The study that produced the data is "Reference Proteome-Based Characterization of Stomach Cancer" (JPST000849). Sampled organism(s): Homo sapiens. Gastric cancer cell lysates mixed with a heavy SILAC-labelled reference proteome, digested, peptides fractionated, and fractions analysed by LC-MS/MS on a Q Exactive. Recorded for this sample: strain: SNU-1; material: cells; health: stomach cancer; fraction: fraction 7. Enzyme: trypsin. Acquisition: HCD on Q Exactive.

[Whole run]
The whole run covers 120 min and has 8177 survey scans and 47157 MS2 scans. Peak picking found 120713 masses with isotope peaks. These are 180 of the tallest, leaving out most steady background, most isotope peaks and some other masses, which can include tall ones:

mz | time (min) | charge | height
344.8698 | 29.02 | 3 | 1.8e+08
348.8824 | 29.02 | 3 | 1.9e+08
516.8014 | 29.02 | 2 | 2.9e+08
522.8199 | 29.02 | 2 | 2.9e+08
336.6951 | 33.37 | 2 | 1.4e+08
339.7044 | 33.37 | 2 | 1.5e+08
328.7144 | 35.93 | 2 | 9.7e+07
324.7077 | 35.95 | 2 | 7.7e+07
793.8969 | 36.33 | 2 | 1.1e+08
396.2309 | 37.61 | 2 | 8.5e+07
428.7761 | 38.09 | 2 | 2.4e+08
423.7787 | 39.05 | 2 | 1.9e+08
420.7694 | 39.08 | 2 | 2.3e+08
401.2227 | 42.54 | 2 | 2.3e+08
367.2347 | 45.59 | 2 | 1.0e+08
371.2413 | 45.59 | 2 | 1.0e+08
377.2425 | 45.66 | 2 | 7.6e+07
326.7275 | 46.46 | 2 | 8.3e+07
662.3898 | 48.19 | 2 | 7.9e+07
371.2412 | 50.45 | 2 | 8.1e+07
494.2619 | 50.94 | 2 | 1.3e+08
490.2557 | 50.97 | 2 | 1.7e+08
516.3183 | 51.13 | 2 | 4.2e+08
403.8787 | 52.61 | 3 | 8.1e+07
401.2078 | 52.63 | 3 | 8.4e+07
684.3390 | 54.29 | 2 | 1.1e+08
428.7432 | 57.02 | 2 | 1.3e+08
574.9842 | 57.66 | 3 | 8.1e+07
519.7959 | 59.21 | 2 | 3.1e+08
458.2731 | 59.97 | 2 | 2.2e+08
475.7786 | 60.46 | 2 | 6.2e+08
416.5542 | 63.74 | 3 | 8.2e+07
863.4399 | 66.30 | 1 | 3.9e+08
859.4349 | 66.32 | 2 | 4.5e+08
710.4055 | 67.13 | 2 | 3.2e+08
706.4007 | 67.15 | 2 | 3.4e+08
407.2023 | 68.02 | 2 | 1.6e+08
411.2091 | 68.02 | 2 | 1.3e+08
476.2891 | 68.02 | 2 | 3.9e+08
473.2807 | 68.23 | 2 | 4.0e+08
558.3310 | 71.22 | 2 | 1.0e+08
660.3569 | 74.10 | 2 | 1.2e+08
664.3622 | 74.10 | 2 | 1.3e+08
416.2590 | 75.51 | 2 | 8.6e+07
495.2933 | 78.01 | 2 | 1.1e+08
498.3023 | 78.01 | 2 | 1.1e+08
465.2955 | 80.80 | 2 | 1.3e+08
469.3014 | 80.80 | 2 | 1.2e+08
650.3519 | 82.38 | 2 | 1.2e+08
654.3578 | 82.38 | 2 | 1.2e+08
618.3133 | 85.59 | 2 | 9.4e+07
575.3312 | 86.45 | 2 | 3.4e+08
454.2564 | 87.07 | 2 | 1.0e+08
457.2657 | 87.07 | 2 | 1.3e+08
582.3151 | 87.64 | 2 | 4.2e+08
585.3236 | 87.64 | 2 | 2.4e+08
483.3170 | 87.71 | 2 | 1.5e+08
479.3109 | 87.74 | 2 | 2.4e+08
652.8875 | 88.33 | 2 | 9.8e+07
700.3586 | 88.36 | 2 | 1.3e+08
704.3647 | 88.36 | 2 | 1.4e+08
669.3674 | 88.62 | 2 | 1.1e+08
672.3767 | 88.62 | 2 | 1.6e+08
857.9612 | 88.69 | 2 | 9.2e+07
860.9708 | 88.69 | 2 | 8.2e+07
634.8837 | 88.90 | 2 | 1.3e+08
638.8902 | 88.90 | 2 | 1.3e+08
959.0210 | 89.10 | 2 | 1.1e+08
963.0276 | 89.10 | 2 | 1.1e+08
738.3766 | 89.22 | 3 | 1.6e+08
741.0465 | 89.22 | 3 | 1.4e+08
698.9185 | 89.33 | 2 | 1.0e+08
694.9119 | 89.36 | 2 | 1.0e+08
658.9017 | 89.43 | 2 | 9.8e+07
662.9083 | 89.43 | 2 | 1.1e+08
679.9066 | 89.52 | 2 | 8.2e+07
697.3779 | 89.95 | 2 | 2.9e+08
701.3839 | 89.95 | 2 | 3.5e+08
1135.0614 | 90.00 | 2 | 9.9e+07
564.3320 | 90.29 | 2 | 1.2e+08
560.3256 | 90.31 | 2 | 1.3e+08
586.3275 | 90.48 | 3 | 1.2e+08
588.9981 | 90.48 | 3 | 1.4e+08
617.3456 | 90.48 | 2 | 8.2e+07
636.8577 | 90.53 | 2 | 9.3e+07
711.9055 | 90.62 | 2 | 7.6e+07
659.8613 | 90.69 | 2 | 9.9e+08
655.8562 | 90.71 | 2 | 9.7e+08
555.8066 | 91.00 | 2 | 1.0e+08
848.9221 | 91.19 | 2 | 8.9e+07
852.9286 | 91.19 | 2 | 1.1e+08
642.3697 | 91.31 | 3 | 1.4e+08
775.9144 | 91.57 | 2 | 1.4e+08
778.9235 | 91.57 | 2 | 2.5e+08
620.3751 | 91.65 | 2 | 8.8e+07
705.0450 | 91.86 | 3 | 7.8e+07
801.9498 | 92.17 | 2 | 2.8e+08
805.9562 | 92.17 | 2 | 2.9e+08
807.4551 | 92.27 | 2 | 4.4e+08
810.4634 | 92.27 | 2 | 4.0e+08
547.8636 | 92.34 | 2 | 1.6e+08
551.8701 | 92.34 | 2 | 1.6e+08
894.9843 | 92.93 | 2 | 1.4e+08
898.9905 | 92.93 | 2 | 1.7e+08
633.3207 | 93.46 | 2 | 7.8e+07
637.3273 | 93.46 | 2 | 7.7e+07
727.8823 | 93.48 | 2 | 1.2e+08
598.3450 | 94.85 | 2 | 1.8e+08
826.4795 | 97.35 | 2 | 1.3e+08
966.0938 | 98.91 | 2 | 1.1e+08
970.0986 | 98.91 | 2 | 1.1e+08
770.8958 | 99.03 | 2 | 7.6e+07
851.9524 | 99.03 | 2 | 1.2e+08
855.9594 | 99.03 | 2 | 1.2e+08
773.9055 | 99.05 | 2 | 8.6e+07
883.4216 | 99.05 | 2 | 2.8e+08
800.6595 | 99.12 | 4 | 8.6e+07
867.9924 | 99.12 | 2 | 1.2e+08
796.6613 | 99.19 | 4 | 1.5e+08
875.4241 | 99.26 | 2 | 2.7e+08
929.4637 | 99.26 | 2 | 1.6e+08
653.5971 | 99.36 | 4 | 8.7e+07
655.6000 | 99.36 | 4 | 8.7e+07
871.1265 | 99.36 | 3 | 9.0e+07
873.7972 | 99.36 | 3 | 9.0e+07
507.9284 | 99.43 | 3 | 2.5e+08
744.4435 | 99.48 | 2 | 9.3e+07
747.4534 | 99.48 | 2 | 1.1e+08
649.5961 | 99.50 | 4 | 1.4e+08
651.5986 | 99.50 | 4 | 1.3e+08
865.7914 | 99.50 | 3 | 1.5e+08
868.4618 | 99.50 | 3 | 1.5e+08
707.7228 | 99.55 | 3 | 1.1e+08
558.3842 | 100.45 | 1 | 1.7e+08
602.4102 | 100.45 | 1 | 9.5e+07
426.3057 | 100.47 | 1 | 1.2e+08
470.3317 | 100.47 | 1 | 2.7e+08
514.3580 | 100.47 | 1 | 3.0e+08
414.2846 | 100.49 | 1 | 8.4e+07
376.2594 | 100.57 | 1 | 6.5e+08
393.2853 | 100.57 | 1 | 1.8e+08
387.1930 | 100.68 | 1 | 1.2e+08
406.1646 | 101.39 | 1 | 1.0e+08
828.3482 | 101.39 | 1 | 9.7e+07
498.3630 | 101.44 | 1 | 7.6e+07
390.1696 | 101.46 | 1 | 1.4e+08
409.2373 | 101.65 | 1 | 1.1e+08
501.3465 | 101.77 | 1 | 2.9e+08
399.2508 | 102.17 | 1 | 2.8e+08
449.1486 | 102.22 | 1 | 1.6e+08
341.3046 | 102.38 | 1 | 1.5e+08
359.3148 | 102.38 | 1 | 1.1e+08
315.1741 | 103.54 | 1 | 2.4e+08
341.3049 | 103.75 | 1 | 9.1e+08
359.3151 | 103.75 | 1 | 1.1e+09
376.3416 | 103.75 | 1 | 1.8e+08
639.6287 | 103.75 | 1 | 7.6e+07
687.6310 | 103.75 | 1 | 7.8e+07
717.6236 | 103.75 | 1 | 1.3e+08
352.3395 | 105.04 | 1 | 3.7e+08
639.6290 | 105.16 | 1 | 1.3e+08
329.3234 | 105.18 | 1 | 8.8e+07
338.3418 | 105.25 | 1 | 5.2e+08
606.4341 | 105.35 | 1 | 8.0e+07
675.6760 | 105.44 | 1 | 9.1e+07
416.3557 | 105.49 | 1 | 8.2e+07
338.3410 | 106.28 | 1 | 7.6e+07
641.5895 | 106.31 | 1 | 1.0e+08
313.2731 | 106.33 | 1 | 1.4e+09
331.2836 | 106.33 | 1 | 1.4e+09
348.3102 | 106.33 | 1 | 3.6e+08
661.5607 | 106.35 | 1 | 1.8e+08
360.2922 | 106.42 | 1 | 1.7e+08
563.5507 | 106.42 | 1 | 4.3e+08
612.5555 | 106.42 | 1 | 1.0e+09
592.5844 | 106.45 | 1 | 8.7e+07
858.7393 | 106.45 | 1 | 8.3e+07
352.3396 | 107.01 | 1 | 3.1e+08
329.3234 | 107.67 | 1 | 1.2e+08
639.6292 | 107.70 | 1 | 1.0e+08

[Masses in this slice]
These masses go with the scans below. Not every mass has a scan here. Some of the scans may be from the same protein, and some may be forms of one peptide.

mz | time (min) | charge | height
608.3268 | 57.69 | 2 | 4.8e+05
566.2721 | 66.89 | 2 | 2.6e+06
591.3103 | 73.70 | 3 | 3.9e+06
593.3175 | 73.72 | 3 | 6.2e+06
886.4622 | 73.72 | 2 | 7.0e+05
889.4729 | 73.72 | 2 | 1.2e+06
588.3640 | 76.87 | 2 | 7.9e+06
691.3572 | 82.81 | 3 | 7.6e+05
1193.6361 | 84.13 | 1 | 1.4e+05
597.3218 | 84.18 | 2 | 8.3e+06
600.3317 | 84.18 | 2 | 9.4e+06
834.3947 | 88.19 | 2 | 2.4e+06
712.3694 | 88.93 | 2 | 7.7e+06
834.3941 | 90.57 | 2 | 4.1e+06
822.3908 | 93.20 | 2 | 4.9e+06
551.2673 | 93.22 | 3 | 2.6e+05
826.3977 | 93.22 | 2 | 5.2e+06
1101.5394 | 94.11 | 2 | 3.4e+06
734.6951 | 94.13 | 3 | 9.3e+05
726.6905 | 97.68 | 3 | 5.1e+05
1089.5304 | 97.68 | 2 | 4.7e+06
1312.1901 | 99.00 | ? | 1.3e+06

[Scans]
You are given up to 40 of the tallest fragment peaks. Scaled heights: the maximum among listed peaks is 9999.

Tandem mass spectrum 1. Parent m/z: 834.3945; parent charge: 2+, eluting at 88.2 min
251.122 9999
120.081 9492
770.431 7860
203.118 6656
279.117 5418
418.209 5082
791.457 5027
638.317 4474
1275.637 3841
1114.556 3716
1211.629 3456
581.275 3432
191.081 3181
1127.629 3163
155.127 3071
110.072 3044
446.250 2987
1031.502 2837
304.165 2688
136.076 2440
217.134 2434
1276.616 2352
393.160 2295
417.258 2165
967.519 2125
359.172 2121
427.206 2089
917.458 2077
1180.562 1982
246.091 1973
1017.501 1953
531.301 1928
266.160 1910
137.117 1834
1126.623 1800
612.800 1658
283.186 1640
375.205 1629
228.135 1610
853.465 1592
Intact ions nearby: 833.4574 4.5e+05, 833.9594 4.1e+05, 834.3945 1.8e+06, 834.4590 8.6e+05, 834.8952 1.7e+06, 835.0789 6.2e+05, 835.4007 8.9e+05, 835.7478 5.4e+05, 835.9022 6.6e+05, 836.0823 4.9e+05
Leading candidate: FMNPFNM[Oxidation]PNLYQK[Label:13C(6)15N(2)] (secure, 99%)
From: Stress-induced-phosphoprotein 1 (STIP1, P31948)
Identified fragments:
155.13	y1+
283.19	y2+
446.25	y3+
770.43	y6+
917.46	y7+
1031.50	y8+
1275.64	y10+
638.32	y10++
279.12	b2+
393.16	b3+
137.12	y1-H2O+
266.16	y2-NH3+
853.47	y7-CH4SO+
581.28	y9-NH3++
1211.63	y10-CH4SO+
251.12	a2+
228.14	int NL
246.09	int MN
359.17	int NPF
120.08	imm. F
136.08	imm. Y

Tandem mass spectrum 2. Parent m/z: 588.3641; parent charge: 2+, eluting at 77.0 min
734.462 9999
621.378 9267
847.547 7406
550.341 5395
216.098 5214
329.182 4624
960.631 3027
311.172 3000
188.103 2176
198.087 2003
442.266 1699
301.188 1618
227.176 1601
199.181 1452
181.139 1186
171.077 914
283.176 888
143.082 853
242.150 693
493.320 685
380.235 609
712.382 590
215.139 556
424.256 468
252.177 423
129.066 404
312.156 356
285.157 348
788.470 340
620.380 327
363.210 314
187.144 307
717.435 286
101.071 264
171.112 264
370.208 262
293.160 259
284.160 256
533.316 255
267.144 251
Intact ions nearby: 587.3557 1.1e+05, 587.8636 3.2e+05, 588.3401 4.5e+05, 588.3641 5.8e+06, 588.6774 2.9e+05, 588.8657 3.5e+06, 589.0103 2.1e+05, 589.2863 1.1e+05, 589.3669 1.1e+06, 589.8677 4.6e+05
Leading candidate: NTLLIAGLQAR[Label:13C(6)] (secure, 99%)
From: Dolichyl-diphosphooligosaccharide--protein glycosyltransferase 48 kDa subunit (DDOST, P39656)
Identified fragments:
181.14	y1+
252.18	y2+
380.24	y3+
493.32	y4+
550.34	y5+
621.38	y6+
734.46	y7+
847.55	y8+
960.63	y9+
216.10	b2+
329.18	b3+
442.27	b4+
363.21	y3-NH3+
533.32	y5-NH3+
717.44	y7-NH3+
198.09	b2-H2O+
311.17	b3-H2O+
312.16	b3-NH3+
424.26	b4-H2O+
188.10	a2+
301.19	a3+
129.07	int AG
171.11	int GL
187.14	int TL-CO
199.18	int LL-CO
215.14	int TL
227.18	int LL
242.15	int LQ
370.21	int AGLQ
101.07	imm. Q

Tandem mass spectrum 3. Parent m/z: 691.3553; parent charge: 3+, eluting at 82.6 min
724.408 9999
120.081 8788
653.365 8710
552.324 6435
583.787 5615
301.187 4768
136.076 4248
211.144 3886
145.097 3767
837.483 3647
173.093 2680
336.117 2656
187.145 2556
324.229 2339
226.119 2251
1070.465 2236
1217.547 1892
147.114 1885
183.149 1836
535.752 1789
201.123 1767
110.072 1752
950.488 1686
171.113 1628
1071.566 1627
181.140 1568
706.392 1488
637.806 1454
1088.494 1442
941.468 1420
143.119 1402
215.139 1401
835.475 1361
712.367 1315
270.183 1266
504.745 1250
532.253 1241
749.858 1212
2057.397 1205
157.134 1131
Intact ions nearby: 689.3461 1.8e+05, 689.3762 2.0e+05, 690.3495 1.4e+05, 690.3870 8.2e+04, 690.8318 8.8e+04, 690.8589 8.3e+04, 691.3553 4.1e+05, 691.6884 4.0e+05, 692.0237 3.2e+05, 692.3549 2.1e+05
Leading candidate: ATSEIFHSQSFLATGSNLR[Label:13C(6)] (probable, 90%)
From: Septin-10 (SEPTIN10, Q9P0V9)
Identified fragments:
181.14	y1+
552.32	y5+
653.37	y6+
724.41	y7+
837.48	y8+
712.37	y13++
950.49	y17++
173.09	b2+
1088.49	b10+
706.39	y7-H2O+
941.47	y17-H2O++
535.75	b10-H2O++
1217.55	b11-H2O+
145.10	a2+
110.07	imm. H
120.08	imm. F

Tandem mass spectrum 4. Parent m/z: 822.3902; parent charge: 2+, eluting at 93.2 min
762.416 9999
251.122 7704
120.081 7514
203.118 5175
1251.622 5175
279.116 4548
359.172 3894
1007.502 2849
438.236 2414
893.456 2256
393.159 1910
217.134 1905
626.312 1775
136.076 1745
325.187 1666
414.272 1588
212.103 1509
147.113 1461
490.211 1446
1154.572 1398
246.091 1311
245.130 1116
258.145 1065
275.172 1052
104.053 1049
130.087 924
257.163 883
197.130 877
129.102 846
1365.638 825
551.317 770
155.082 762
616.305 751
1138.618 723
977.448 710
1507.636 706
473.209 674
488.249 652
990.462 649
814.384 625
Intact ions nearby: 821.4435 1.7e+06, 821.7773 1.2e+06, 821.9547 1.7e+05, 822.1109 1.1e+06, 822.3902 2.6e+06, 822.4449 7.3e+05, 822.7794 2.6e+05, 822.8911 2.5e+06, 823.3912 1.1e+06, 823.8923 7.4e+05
Compared with scan 1, the neutral mass is about 24.01 Da lighter. Shared peaks include that scan's b2+ and b3+. Shifted by that mass, divided by the ion's charge: scan 1's y7+ to 893.46, y8+ to 1007.50, y10+ to 1251.62, y10++ to 626.31.
Leading candidate: FMNPFNMPNLYQK (secure, 99%)
From: Stress-induced-phosphoprotein 1 (STIP1, P31948)
Identified fragments:
147.11	y1+
275.17	y2+
438.24	y3+
551.32	y4+
762.42	y6+
893.46	y7+
1007.50	y8+
1154.57	y9+
1251.62	y10+
626.31	y10++
279.12	b2+
393.16	b3+
490.21	b4+
129.10	y1-H2O+
130.09	y1-NH3+
257.16	y2-H2O+
258.15	y2-NH3+
990.46	y8-NH3+
251.12	a2+
212.10	int NP
217.13	int PF-CO
245.13	int PF
246.09	int MN
325.19	int PNL
359.17	int NPF
488.25	int PNLY
616.31	int PNLYQ
104.05	imm. M
120.08	imm. F
136.08	imm. Y

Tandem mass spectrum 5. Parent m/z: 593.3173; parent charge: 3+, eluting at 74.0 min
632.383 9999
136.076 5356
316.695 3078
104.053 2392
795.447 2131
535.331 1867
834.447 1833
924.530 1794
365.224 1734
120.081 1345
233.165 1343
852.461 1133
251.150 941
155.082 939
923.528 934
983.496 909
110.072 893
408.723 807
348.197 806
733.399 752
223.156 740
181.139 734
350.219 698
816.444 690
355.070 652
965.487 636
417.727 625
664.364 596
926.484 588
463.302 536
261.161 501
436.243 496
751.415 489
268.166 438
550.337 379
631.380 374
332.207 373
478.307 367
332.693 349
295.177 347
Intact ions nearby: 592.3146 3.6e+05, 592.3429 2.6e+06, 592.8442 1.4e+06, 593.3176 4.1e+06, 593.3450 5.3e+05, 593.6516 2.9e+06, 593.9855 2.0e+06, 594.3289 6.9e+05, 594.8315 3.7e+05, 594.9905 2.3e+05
Leading candidate: HIVLSGGSTMYPGLPSR[Label:13C(6)] (secure, 99%)
From: Actin-related protein 2 (ACTR2, P61160)
Identified fragments:
181.14	y1+
365.22	y3+
478.31	y4+
535.33	y5+
268.17	y5++
632.38	y6+
316.70	y6++
795.45	y7+
926.48	y8+
251.15	b2+
350.22	b3+
463.30	b4+
550.34	b5+
332.69	b7++
751.42	b8+
852.46	b9+
983.50	b10+
348.20	y3-NH3+
332.21	b3-H2O+
295.18	b6-H2O++
733.40	b8-H2O+
834.45	b9-H2O+
417.73	b9-H2O++
965.49	b10-H2O+
223.16	a2+
155.08	int PG
104.05	imm. M
110.07	imm. H
136.08	imm. Y

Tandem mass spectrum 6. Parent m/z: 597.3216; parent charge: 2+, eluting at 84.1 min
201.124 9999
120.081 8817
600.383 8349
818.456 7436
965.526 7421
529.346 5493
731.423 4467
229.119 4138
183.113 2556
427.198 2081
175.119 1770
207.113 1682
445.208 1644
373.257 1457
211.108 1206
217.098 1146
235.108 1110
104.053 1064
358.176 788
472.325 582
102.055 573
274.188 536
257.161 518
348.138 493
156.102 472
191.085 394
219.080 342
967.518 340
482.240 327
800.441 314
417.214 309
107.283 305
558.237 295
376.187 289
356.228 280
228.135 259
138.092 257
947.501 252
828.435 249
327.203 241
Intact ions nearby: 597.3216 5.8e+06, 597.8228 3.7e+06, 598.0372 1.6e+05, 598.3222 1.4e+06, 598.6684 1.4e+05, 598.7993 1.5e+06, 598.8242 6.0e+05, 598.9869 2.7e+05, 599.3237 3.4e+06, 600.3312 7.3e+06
Leading candidate: EVFSMAGVVVR (secure, 99%)
From: Heterogeneous nuclear ribonucleoprotein M (HNRNPM, P52272)
Identified fragments:
175.12	y1+
274.19	y2+
373.26	y3+
472.33	y4+
529.35	y5+
600.38	y6+
731.42	y7+
818.46	y8+
965.53	y9+
229.12	b2+
376.19	b3+
257.16	y2-NH3+
356.23	y3-NH3+
800.44	y8-H2O+
211.11	b2-H2O+
358.18	b3-H2O+
445.21	b4-H2O+
102.06	a1+
201.12	a2+
191.09	int SM-CO
207.11	int FS-CO
217.10	int FS-H2O
219.08	int SM
228.14	int AGV
235.11	int FS
327.20	int AGVV
104.05	imm. M
120.08	imm. F

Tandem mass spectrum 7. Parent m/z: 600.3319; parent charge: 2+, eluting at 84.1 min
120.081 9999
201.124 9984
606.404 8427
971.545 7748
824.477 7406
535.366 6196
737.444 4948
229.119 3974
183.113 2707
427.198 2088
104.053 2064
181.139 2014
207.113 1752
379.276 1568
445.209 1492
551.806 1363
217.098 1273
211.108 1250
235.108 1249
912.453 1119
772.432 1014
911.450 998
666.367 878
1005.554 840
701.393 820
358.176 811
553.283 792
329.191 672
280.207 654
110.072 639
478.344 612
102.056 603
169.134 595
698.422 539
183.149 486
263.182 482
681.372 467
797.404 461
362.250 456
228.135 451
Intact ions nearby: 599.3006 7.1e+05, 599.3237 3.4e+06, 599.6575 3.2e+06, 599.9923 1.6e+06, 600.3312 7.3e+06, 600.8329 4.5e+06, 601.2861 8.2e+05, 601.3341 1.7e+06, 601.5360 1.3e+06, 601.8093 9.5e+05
Relative to scan 6, this peptide measures about 6.02 Da heavier. Recurring here: that scan's b2+. Moved by the same mass: that scan's y1+ to 181.14, y2+ to 280.21, y3+ to 379.28, y4+ to 478.34, y5+ to 535.37.
Leading candidate: EVFSMAGVVVR[Label:13C(6)] (secure, 99%)
From: Heterogeneous nuclear ribonucleoprotein M (HNRNPM, P52272)
Identified fragments:
181.14	y1+
280.21	y2+
379.28	y3+
478.34	y4+
535.37	y5+
606.40	y6+
737.44	y7+
824.48	y8+
971.55	y9+
229.12	b2+
263.18	y2-NH3+
362.25	y3-NH3+
211.11	b2-H2O+
358.18	b3-H2O+
445.21	b4-H2O+
102.06	a1+
201.12	a2+
207.11	int FS-CO
217.10	int FS-H2O
228.14	int AGV
235.11	int FS
104.05	imm. M
120.08	imm. F

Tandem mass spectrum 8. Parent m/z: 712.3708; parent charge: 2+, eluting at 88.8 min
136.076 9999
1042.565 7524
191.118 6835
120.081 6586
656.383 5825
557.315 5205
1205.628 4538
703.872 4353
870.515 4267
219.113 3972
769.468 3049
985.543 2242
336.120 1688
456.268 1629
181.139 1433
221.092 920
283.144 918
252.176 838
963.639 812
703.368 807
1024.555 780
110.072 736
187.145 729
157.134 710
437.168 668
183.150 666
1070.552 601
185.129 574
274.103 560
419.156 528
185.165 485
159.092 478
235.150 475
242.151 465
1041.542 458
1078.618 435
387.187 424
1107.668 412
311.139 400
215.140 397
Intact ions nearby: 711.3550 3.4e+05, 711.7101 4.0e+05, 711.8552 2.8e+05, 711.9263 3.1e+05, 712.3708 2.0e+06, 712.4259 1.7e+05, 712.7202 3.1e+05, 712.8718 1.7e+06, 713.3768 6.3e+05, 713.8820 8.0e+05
Leading candidate: AFYGDTLVTGFAR[Label:13C(6)] (secure, 99%)
From: Methylcrotonoyl-CoA carboxylase beta chain, mitochondrial (MCCC2, Q9HCC0)
Identified fragments:
181.14	y1+
252.18	y2+
456.27	y4+
557.32	y5+
656.38	y6+
769.47	y7+
870.52	y8+
985.54	y9+
1042.57	y10+
1205.63	y11+
219.11	b2+
235.15	y2-NH3+
1024.56	y10-H2O+
191.12	a2+
703.37	prec-H2O++
187.15	int TL-CO
215.14	int TL
221.09	int YG
274.10	int GDT
283.14	int FY-CO
311.14	int FY
336.12	int YGD
387.19	int GDTL
437.17	int YGDT
120.08	imm. F
136.08	imm. Y

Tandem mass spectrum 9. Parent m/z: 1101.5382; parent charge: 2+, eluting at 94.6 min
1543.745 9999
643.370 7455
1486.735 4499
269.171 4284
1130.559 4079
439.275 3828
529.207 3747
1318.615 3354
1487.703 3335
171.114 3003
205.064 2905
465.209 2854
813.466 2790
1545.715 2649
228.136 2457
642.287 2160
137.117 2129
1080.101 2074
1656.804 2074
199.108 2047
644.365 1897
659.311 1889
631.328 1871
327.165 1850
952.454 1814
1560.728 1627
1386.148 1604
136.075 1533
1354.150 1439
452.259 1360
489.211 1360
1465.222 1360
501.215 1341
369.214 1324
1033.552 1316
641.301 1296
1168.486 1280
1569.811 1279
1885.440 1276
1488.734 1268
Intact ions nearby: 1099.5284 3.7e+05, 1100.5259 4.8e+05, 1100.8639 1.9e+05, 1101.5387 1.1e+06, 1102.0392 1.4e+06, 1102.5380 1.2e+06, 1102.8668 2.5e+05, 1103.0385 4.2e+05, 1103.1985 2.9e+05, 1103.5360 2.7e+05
Leading candidate: GIGM[Oxidation]GNIGPAGMGMEGIGFGINK[Label:13C(6)15N(2)] (secure, 99%)
From: Heterogeneous nuclear ribonucleoprotein M (HNRNPM, P52272)
Identified fragments:
269.17	y2+
439.28	y4+
643.37	y6+
813.47	y8+
1130.56	y11+
1318.62	y13+
1486.74	y15+
1543.75	y16+
1656.80	y17+
171.11	b2+
228.14	b3+
659.31	b7+
137.12	y1-H2O+
529.21	b6-NH3+
641.30	b7-H2O+
642.29	b7-NH3+
205.06	int GM[Oxidation]

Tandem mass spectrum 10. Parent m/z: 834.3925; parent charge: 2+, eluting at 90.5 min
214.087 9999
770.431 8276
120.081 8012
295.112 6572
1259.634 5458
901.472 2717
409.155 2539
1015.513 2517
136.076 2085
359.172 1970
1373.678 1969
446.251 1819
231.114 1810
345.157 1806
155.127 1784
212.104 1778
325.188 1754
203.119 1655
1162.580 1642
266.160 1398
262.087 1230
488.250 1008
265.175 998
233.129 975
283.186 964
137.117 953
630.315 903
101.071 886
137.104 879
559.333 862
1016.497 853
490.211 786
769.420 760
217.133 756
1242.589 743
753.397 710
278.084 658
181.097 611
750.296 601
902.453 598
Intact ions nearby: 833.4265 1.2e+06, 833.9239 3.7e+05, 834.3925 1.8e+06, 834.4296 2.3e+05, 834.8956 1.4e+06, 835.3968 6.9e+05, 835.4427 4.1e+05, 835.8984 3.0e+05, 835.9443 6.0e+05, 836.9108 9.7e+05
The same precursor as scan 1, but 2 min later. A modification may sit on another residue here, which would move the fragments between the two sites. Shared peaks include that scan's y1+, y2+, y3+ and y6+.
Leading candidate: FM[Oxidation]NPFNMPNLYQK[Label:13C(6)15N(2)] (secure, 99%)
From: Stress-induced-phosphoprotein 1 (STIP1, P31948)
Identified fragments:
155.13	y1+
283.19	y2+
446.25	y3+
559.33	y4+
770.43	y6+
901.47	y7+
1015.51	y8+
1162.58	y9+
1259.63	y10+
630.32	y10++
1373.68	y11+
295.11	b2+
409.16	b3+
137.12	y1-H2O+
265.18	y2-H2O+
266.16	y2-NH3+
753.40	y6-NH3+
231.11	b2-CH4SO+
345.16	b3-CH4SO+
750.30	b6-NH3+
212.10	int NP
262.09	int M[Oxidation]N
325.19	int PNL
359.17	int NPF
488.25	int PNLY
490.21	int PFNM
101.07	imm. Q
120.08	imm. F
136.08	imm. Y

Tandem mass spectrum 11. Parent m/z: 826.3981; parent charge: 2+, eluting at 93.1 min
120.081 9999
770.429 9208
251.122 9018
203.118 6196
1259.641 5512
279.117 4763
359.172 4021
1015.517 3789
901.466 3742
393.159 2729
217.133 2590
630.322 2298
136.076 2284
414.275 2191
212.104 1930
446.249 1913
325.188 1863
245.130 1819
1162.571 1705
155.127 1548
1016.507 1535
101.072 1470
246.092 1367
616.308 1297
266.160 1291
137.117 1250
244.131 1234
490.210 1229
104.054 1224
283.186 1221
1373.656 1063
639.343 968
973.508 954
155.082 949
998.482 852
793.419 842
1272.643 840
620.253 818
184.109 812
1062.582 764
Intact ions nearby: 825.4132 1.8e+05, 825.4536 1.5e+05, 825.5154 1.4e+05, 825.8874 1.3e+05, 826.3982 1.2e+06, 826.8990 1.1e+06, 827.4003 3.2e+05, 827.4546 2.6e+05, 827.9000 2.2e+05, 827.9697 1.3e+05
Relative to scan 4, this peptide measures about 8.02 Da heavier. Shared peaks include that scan's b2+, b3+ and b4+. Shifted by that mass: scan 4's y1+ to 155.13, y2+ to 283.19, y3+ to 446.25, y6+ to 770.43, y7+ to 901.47.
Leading candidate: FMNPFNMPNLYQK[Label:13C(6)15N(2)] (secure, 99%)
From: Stress-induced-phosphoprotein 1 (STIP1, P31948)
Identified fragments:
155.13	y1+
283.19	y2+
446.25	y3+
770.43	y6+
901.47	y7+
1015.52	y8+
1162.57	y9+
1259.64	y10+
630.32	y10++
279.12	b2+
393.16	b3+
490.21	b4+
137.12	y1-H2O+
266.16	y2-NH3+
998.48	y8-NH3+
620.25	b5-NH3+
251.12	a2+
184.11	int NP-CO
212.10	int NP
217.13	int PF-CO
245.13	int PF
246.09	int MN
325.19	int PNL
359.17	int NPF
616.31	int PNLYQ
101.07	imm. Q
104.05	imm. M
120.08	imm. F
136.08	imm. Y

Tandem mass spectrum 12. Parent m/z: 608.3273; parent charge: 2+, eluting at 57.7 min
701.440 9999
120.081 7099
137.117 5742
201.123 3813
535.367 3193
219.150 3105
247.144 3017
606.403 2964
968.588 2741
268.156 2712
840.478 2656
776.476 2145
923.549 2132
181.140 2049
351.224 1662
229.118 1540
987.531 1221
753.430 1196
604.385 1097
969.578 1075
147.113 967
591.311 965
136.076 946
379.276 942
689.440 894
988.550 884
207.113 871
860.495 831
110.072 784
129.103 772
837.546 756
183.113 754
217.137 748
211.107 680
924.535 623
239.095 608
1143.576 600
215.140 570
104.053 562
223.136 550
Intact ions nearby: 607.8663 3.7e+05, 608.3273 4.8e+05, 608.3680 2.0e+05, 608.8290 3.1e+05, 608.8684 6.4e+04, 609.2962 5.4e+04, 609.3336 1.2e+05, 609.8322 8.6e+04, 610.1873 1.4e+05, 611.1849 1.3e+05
Relative to scan 7, this peptide measures about 15.99 Da heavier. Shared peaks include scan 7's b2+, y1+, y3+, y5+ and y6+. Moved by the same mass: scan 7's y7+ to 753.43, y8+ to 840.48, y9+ to 987.53.
Leading candidate: EVFSM[Oxidation]AGVVVR[Label:13C(6)] (secure, 99%)
From: Heterogeneous nuclear ribonucleoprotein M (HNRNPM, P52272)
Identified fragments:
181.14	y1+
379.28	y3+
535.37	y5+
606.40	y6+
753.43	y7+
840.48	y8+
987.53	y9+
229.12	b2+
689.44	y7-CH4SO+
776.48	y8-CH4SO+
211.11	b2-H2O+
201.12	a2+
104.05	imm. M
120.08	imm. F

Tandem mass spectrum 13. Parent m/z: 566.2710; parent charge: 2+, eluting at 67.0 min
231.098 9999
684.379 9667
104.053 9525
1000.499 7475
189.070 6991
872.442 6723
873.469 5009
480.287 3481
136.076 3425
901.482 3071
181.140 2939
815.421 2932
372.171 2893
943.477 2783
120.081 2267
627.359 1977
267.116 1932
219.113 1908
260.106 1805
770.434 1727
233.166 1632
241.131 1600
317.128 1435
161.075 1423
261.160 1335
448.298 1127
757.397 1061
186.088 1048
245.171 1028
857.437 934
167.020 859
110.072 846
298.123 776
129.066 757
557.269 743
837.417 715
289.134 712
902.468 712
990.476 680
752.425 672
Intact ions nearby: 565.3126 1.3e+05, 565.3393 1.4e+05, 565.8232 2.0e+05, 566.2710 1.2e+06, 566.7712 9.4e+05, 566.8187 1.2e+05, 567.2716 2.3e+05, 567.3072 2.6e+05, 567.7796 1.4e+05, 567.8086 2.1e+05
Leading candidate: MGAGMGFGLER[Label:13C(6)] (secure, 99%)
From: Heterogeneous nuclear ribonucleoprotein M (HNRNPM, P52272)
Identified fragments:
181.14	y1+
480.29	y4+
627.36	y5+
684.38	y6+
815.42	y7+
872.44	y8+
943.48	y9+
1000.50	y10+
189.07	b2+
260.11	b3+
317.13	b4+
161.08	a2+
289.13	a4+
557.27	prec-H2O++
129.07	int GA
186.09	int GAG
104.05	imm. M
120.08	imm. F

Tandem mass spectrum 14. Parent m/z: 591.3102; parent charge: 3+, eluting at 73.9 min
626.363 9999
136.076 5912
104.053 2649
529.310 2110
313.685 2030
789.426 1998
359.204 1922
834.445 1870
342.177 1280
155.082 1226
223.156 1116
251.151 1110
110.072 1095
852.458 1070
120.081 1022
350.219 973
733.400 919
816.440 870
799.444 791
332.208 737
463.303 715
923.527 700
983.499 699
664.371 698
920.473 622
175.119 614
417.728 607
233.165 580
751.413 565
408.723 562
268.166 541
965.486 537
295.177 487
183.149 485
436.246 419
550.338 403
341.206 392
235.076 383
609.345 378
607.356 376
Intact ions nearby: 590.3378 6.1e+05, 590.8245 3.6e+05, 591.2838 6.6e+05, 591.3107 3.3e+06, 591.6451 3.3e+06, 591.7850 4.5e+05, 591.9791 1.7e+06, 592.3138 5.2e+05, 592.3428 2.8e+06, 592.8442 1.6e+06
Relative to scan 5, this peptide measures about 6.02 Da lighter. Shared peaks include scan 5's b2+, b3+, b4+, b5+, b8+, b9+ and b10+. Moved by the same mass, divided by the ion's charge: that scan's y1+ to 175.12, y3+ to 359.20, y5+ to 529.31, y6+ to 626.36, y6++ to 313.69.
Leading candidate: HIVLSGGSTMYPGLPSR (secure, 99%)
From: Actin-related protein 2 (ACTR2, P61160)
Identified fragments:
175.12	y1+
359.20	y3+
529.31	y5+
626.36	y6+
313.69	y6++
789.43	y7+
920.47	y8+
251.15	b2+
350.22	b3+
463.30	b4+
550.34	b5+
607.36	b6+
751.41	b8+
852.46	b9+
983.50	b10+
342.18	y3-NH3+
332.21	b3-H2O+
295.18	b6-H2O++
733.40	b8-H2O+
834.45	b9-H2O+
417.73	b9-H2O++
965.49	b10-H2O+
223.16	a2+
155.08	int PG
268.17	int PGL
104.05	imm. M
110.07	imm. H
136.08	imm. Y

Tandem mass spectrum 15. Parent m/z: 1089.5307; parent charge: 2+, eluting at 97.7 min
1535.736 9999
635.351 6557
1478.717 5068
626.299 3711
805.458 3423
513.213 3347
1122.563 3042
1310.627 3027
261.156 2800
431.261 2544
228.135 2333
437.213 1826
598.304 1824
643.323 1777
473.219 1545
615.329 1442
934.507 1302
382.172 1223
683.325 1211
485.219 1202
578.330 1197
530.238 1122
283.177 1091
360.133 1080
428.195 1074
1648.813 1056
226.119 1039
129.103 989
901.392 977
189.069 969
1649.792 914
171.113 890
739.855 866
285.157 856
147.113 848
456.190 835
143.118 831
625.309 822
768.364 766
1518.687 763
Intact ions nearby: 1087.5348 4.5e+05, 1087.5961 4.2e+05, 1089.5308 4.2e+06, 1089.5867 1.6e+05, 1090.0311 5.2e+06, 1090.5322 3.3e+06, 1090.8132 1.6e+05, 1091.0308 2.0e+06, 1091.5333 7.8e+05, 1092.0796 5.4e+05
Leading candidate: GIGMGNIGPAGMGMEGIGFGINK (secure, 98%)
From: Heterogeneous nuclear ribonucleoprotein M (HNRNPM, P52272)
Identified fragments:
147.11	y1+
261.16	y2+
431.26	y4+
578.33	y5+
635.35	y6+
805.46	y8+
934.51	y9+
1122.56	y11+
1310.63	y13+
1478.72	y15+
739.86	y15++
1535.74	y16+
1648.81	y17+
171.11	b2+
228.14	b3+
530.24	b6+
643.32	b7+
129.10	y1-H2O+
513.21	b6-NH3+
625.31	b7-H2O+
626.30	b7-NH3+
683.33	b8-NH3+
143.12	a2+
615.33	a7+
189.07	int GM
226.12	int GPA
285.16	int GNI
360.13	int GMGN

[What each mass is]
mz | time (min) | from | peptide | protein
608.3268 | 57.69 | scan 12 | EVFSM[Oxidation]AGVVVR[Label:13C(6)] | HNRNPM
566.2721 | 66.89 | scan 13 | MGAGMGFGLER[Label:13C(6)] | HNRNPM
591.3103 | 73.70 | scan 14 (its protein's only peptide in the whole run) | HIVLSGGSTMYPGLPSR | ACTR2 (rests on one peptide)
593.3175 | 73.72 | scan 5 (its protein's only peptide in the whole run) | HIVLSGGSTMYPGLPSR[Label:13C(6)] | ACTR2 (rests on one peptide)
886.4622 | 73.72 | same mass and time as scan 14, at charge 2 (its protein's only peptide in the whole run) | HIVLSGGSTMYPGLPSR | ACTR2 (rests on one peptide)
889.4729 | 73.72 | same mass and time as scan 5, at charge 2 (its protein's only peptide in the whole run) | HIVLSGGSTMYPGLPSR[Label:13C(6)] | ACTR2 (rests on one peptide)
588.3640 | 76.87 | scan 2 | NTLLIAGLQAR[Label:13C(6)] | DDOST
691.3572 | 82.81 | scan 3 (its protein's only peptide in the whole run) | ATSEIFHSQSFLATGSNLR[Label:13C(6)] | SEPTIN10 (rests on one peptide)
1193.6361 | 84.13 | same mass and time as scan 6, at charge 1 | EVFSMAGVVVR | HNRNPM
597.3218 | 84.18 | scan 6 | EVFSMAGVVVR | HNRNPM
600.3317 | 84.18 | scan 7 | EVFSMAGVVVR[Label:13C(6)] | HNRNPM
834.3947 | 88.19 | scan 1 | FMNPFNM[Oxidation]PNLYQK[Label:13C(6)15N(2)] | STIP1
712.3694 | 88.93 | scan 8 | AFYGDTLVTGFAR[Label:13C(6)] | MCCC2
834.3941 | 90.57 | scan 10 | FM[Oxidation]NPFNMPNLYQK[Label:13C(6)15N(2)] | STIP1
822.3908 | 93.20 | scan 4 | FMNPFNMPNLYQK | STIP1
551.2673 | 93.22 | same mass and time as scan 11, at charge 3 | FMNPFNMPNLYQK[Label:13C(6)15N(2)] | STIP1
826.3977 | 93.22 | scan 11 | FMNPFNMPNLYQK[Label:13C(6)15N(2)] | STIP1
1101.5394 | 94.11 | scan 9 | GIGM[Oxidation]GNIGPAGMGMEGIGFGINK[Label:13C(6)15N(2)] | HNRNPM
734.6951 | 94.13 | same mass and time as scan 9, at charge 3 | GIGM[Oxidation]GNIGPAGMGMEGIGFGINK[Label:13C(6)15N(2)] | HNRNPM
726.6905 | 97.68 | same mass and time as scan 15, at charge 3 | GIGMGNIGPAGMGMEGIGFGINK | HNRNPM
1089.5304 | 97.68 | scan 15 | GIGMGNIGPAGMGMEGIGFGINK | HNRNPM
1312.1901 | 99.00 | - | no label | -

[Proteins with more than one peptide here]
- Scans 6, 7, 9, 12, 13 and 15: 3 peptides of Heterogeneous nuclear ribonucleoprotein M (HNRNPM, P52272). These scans cover residues 222-232, 323-345 and 486-496 of its 730 residues.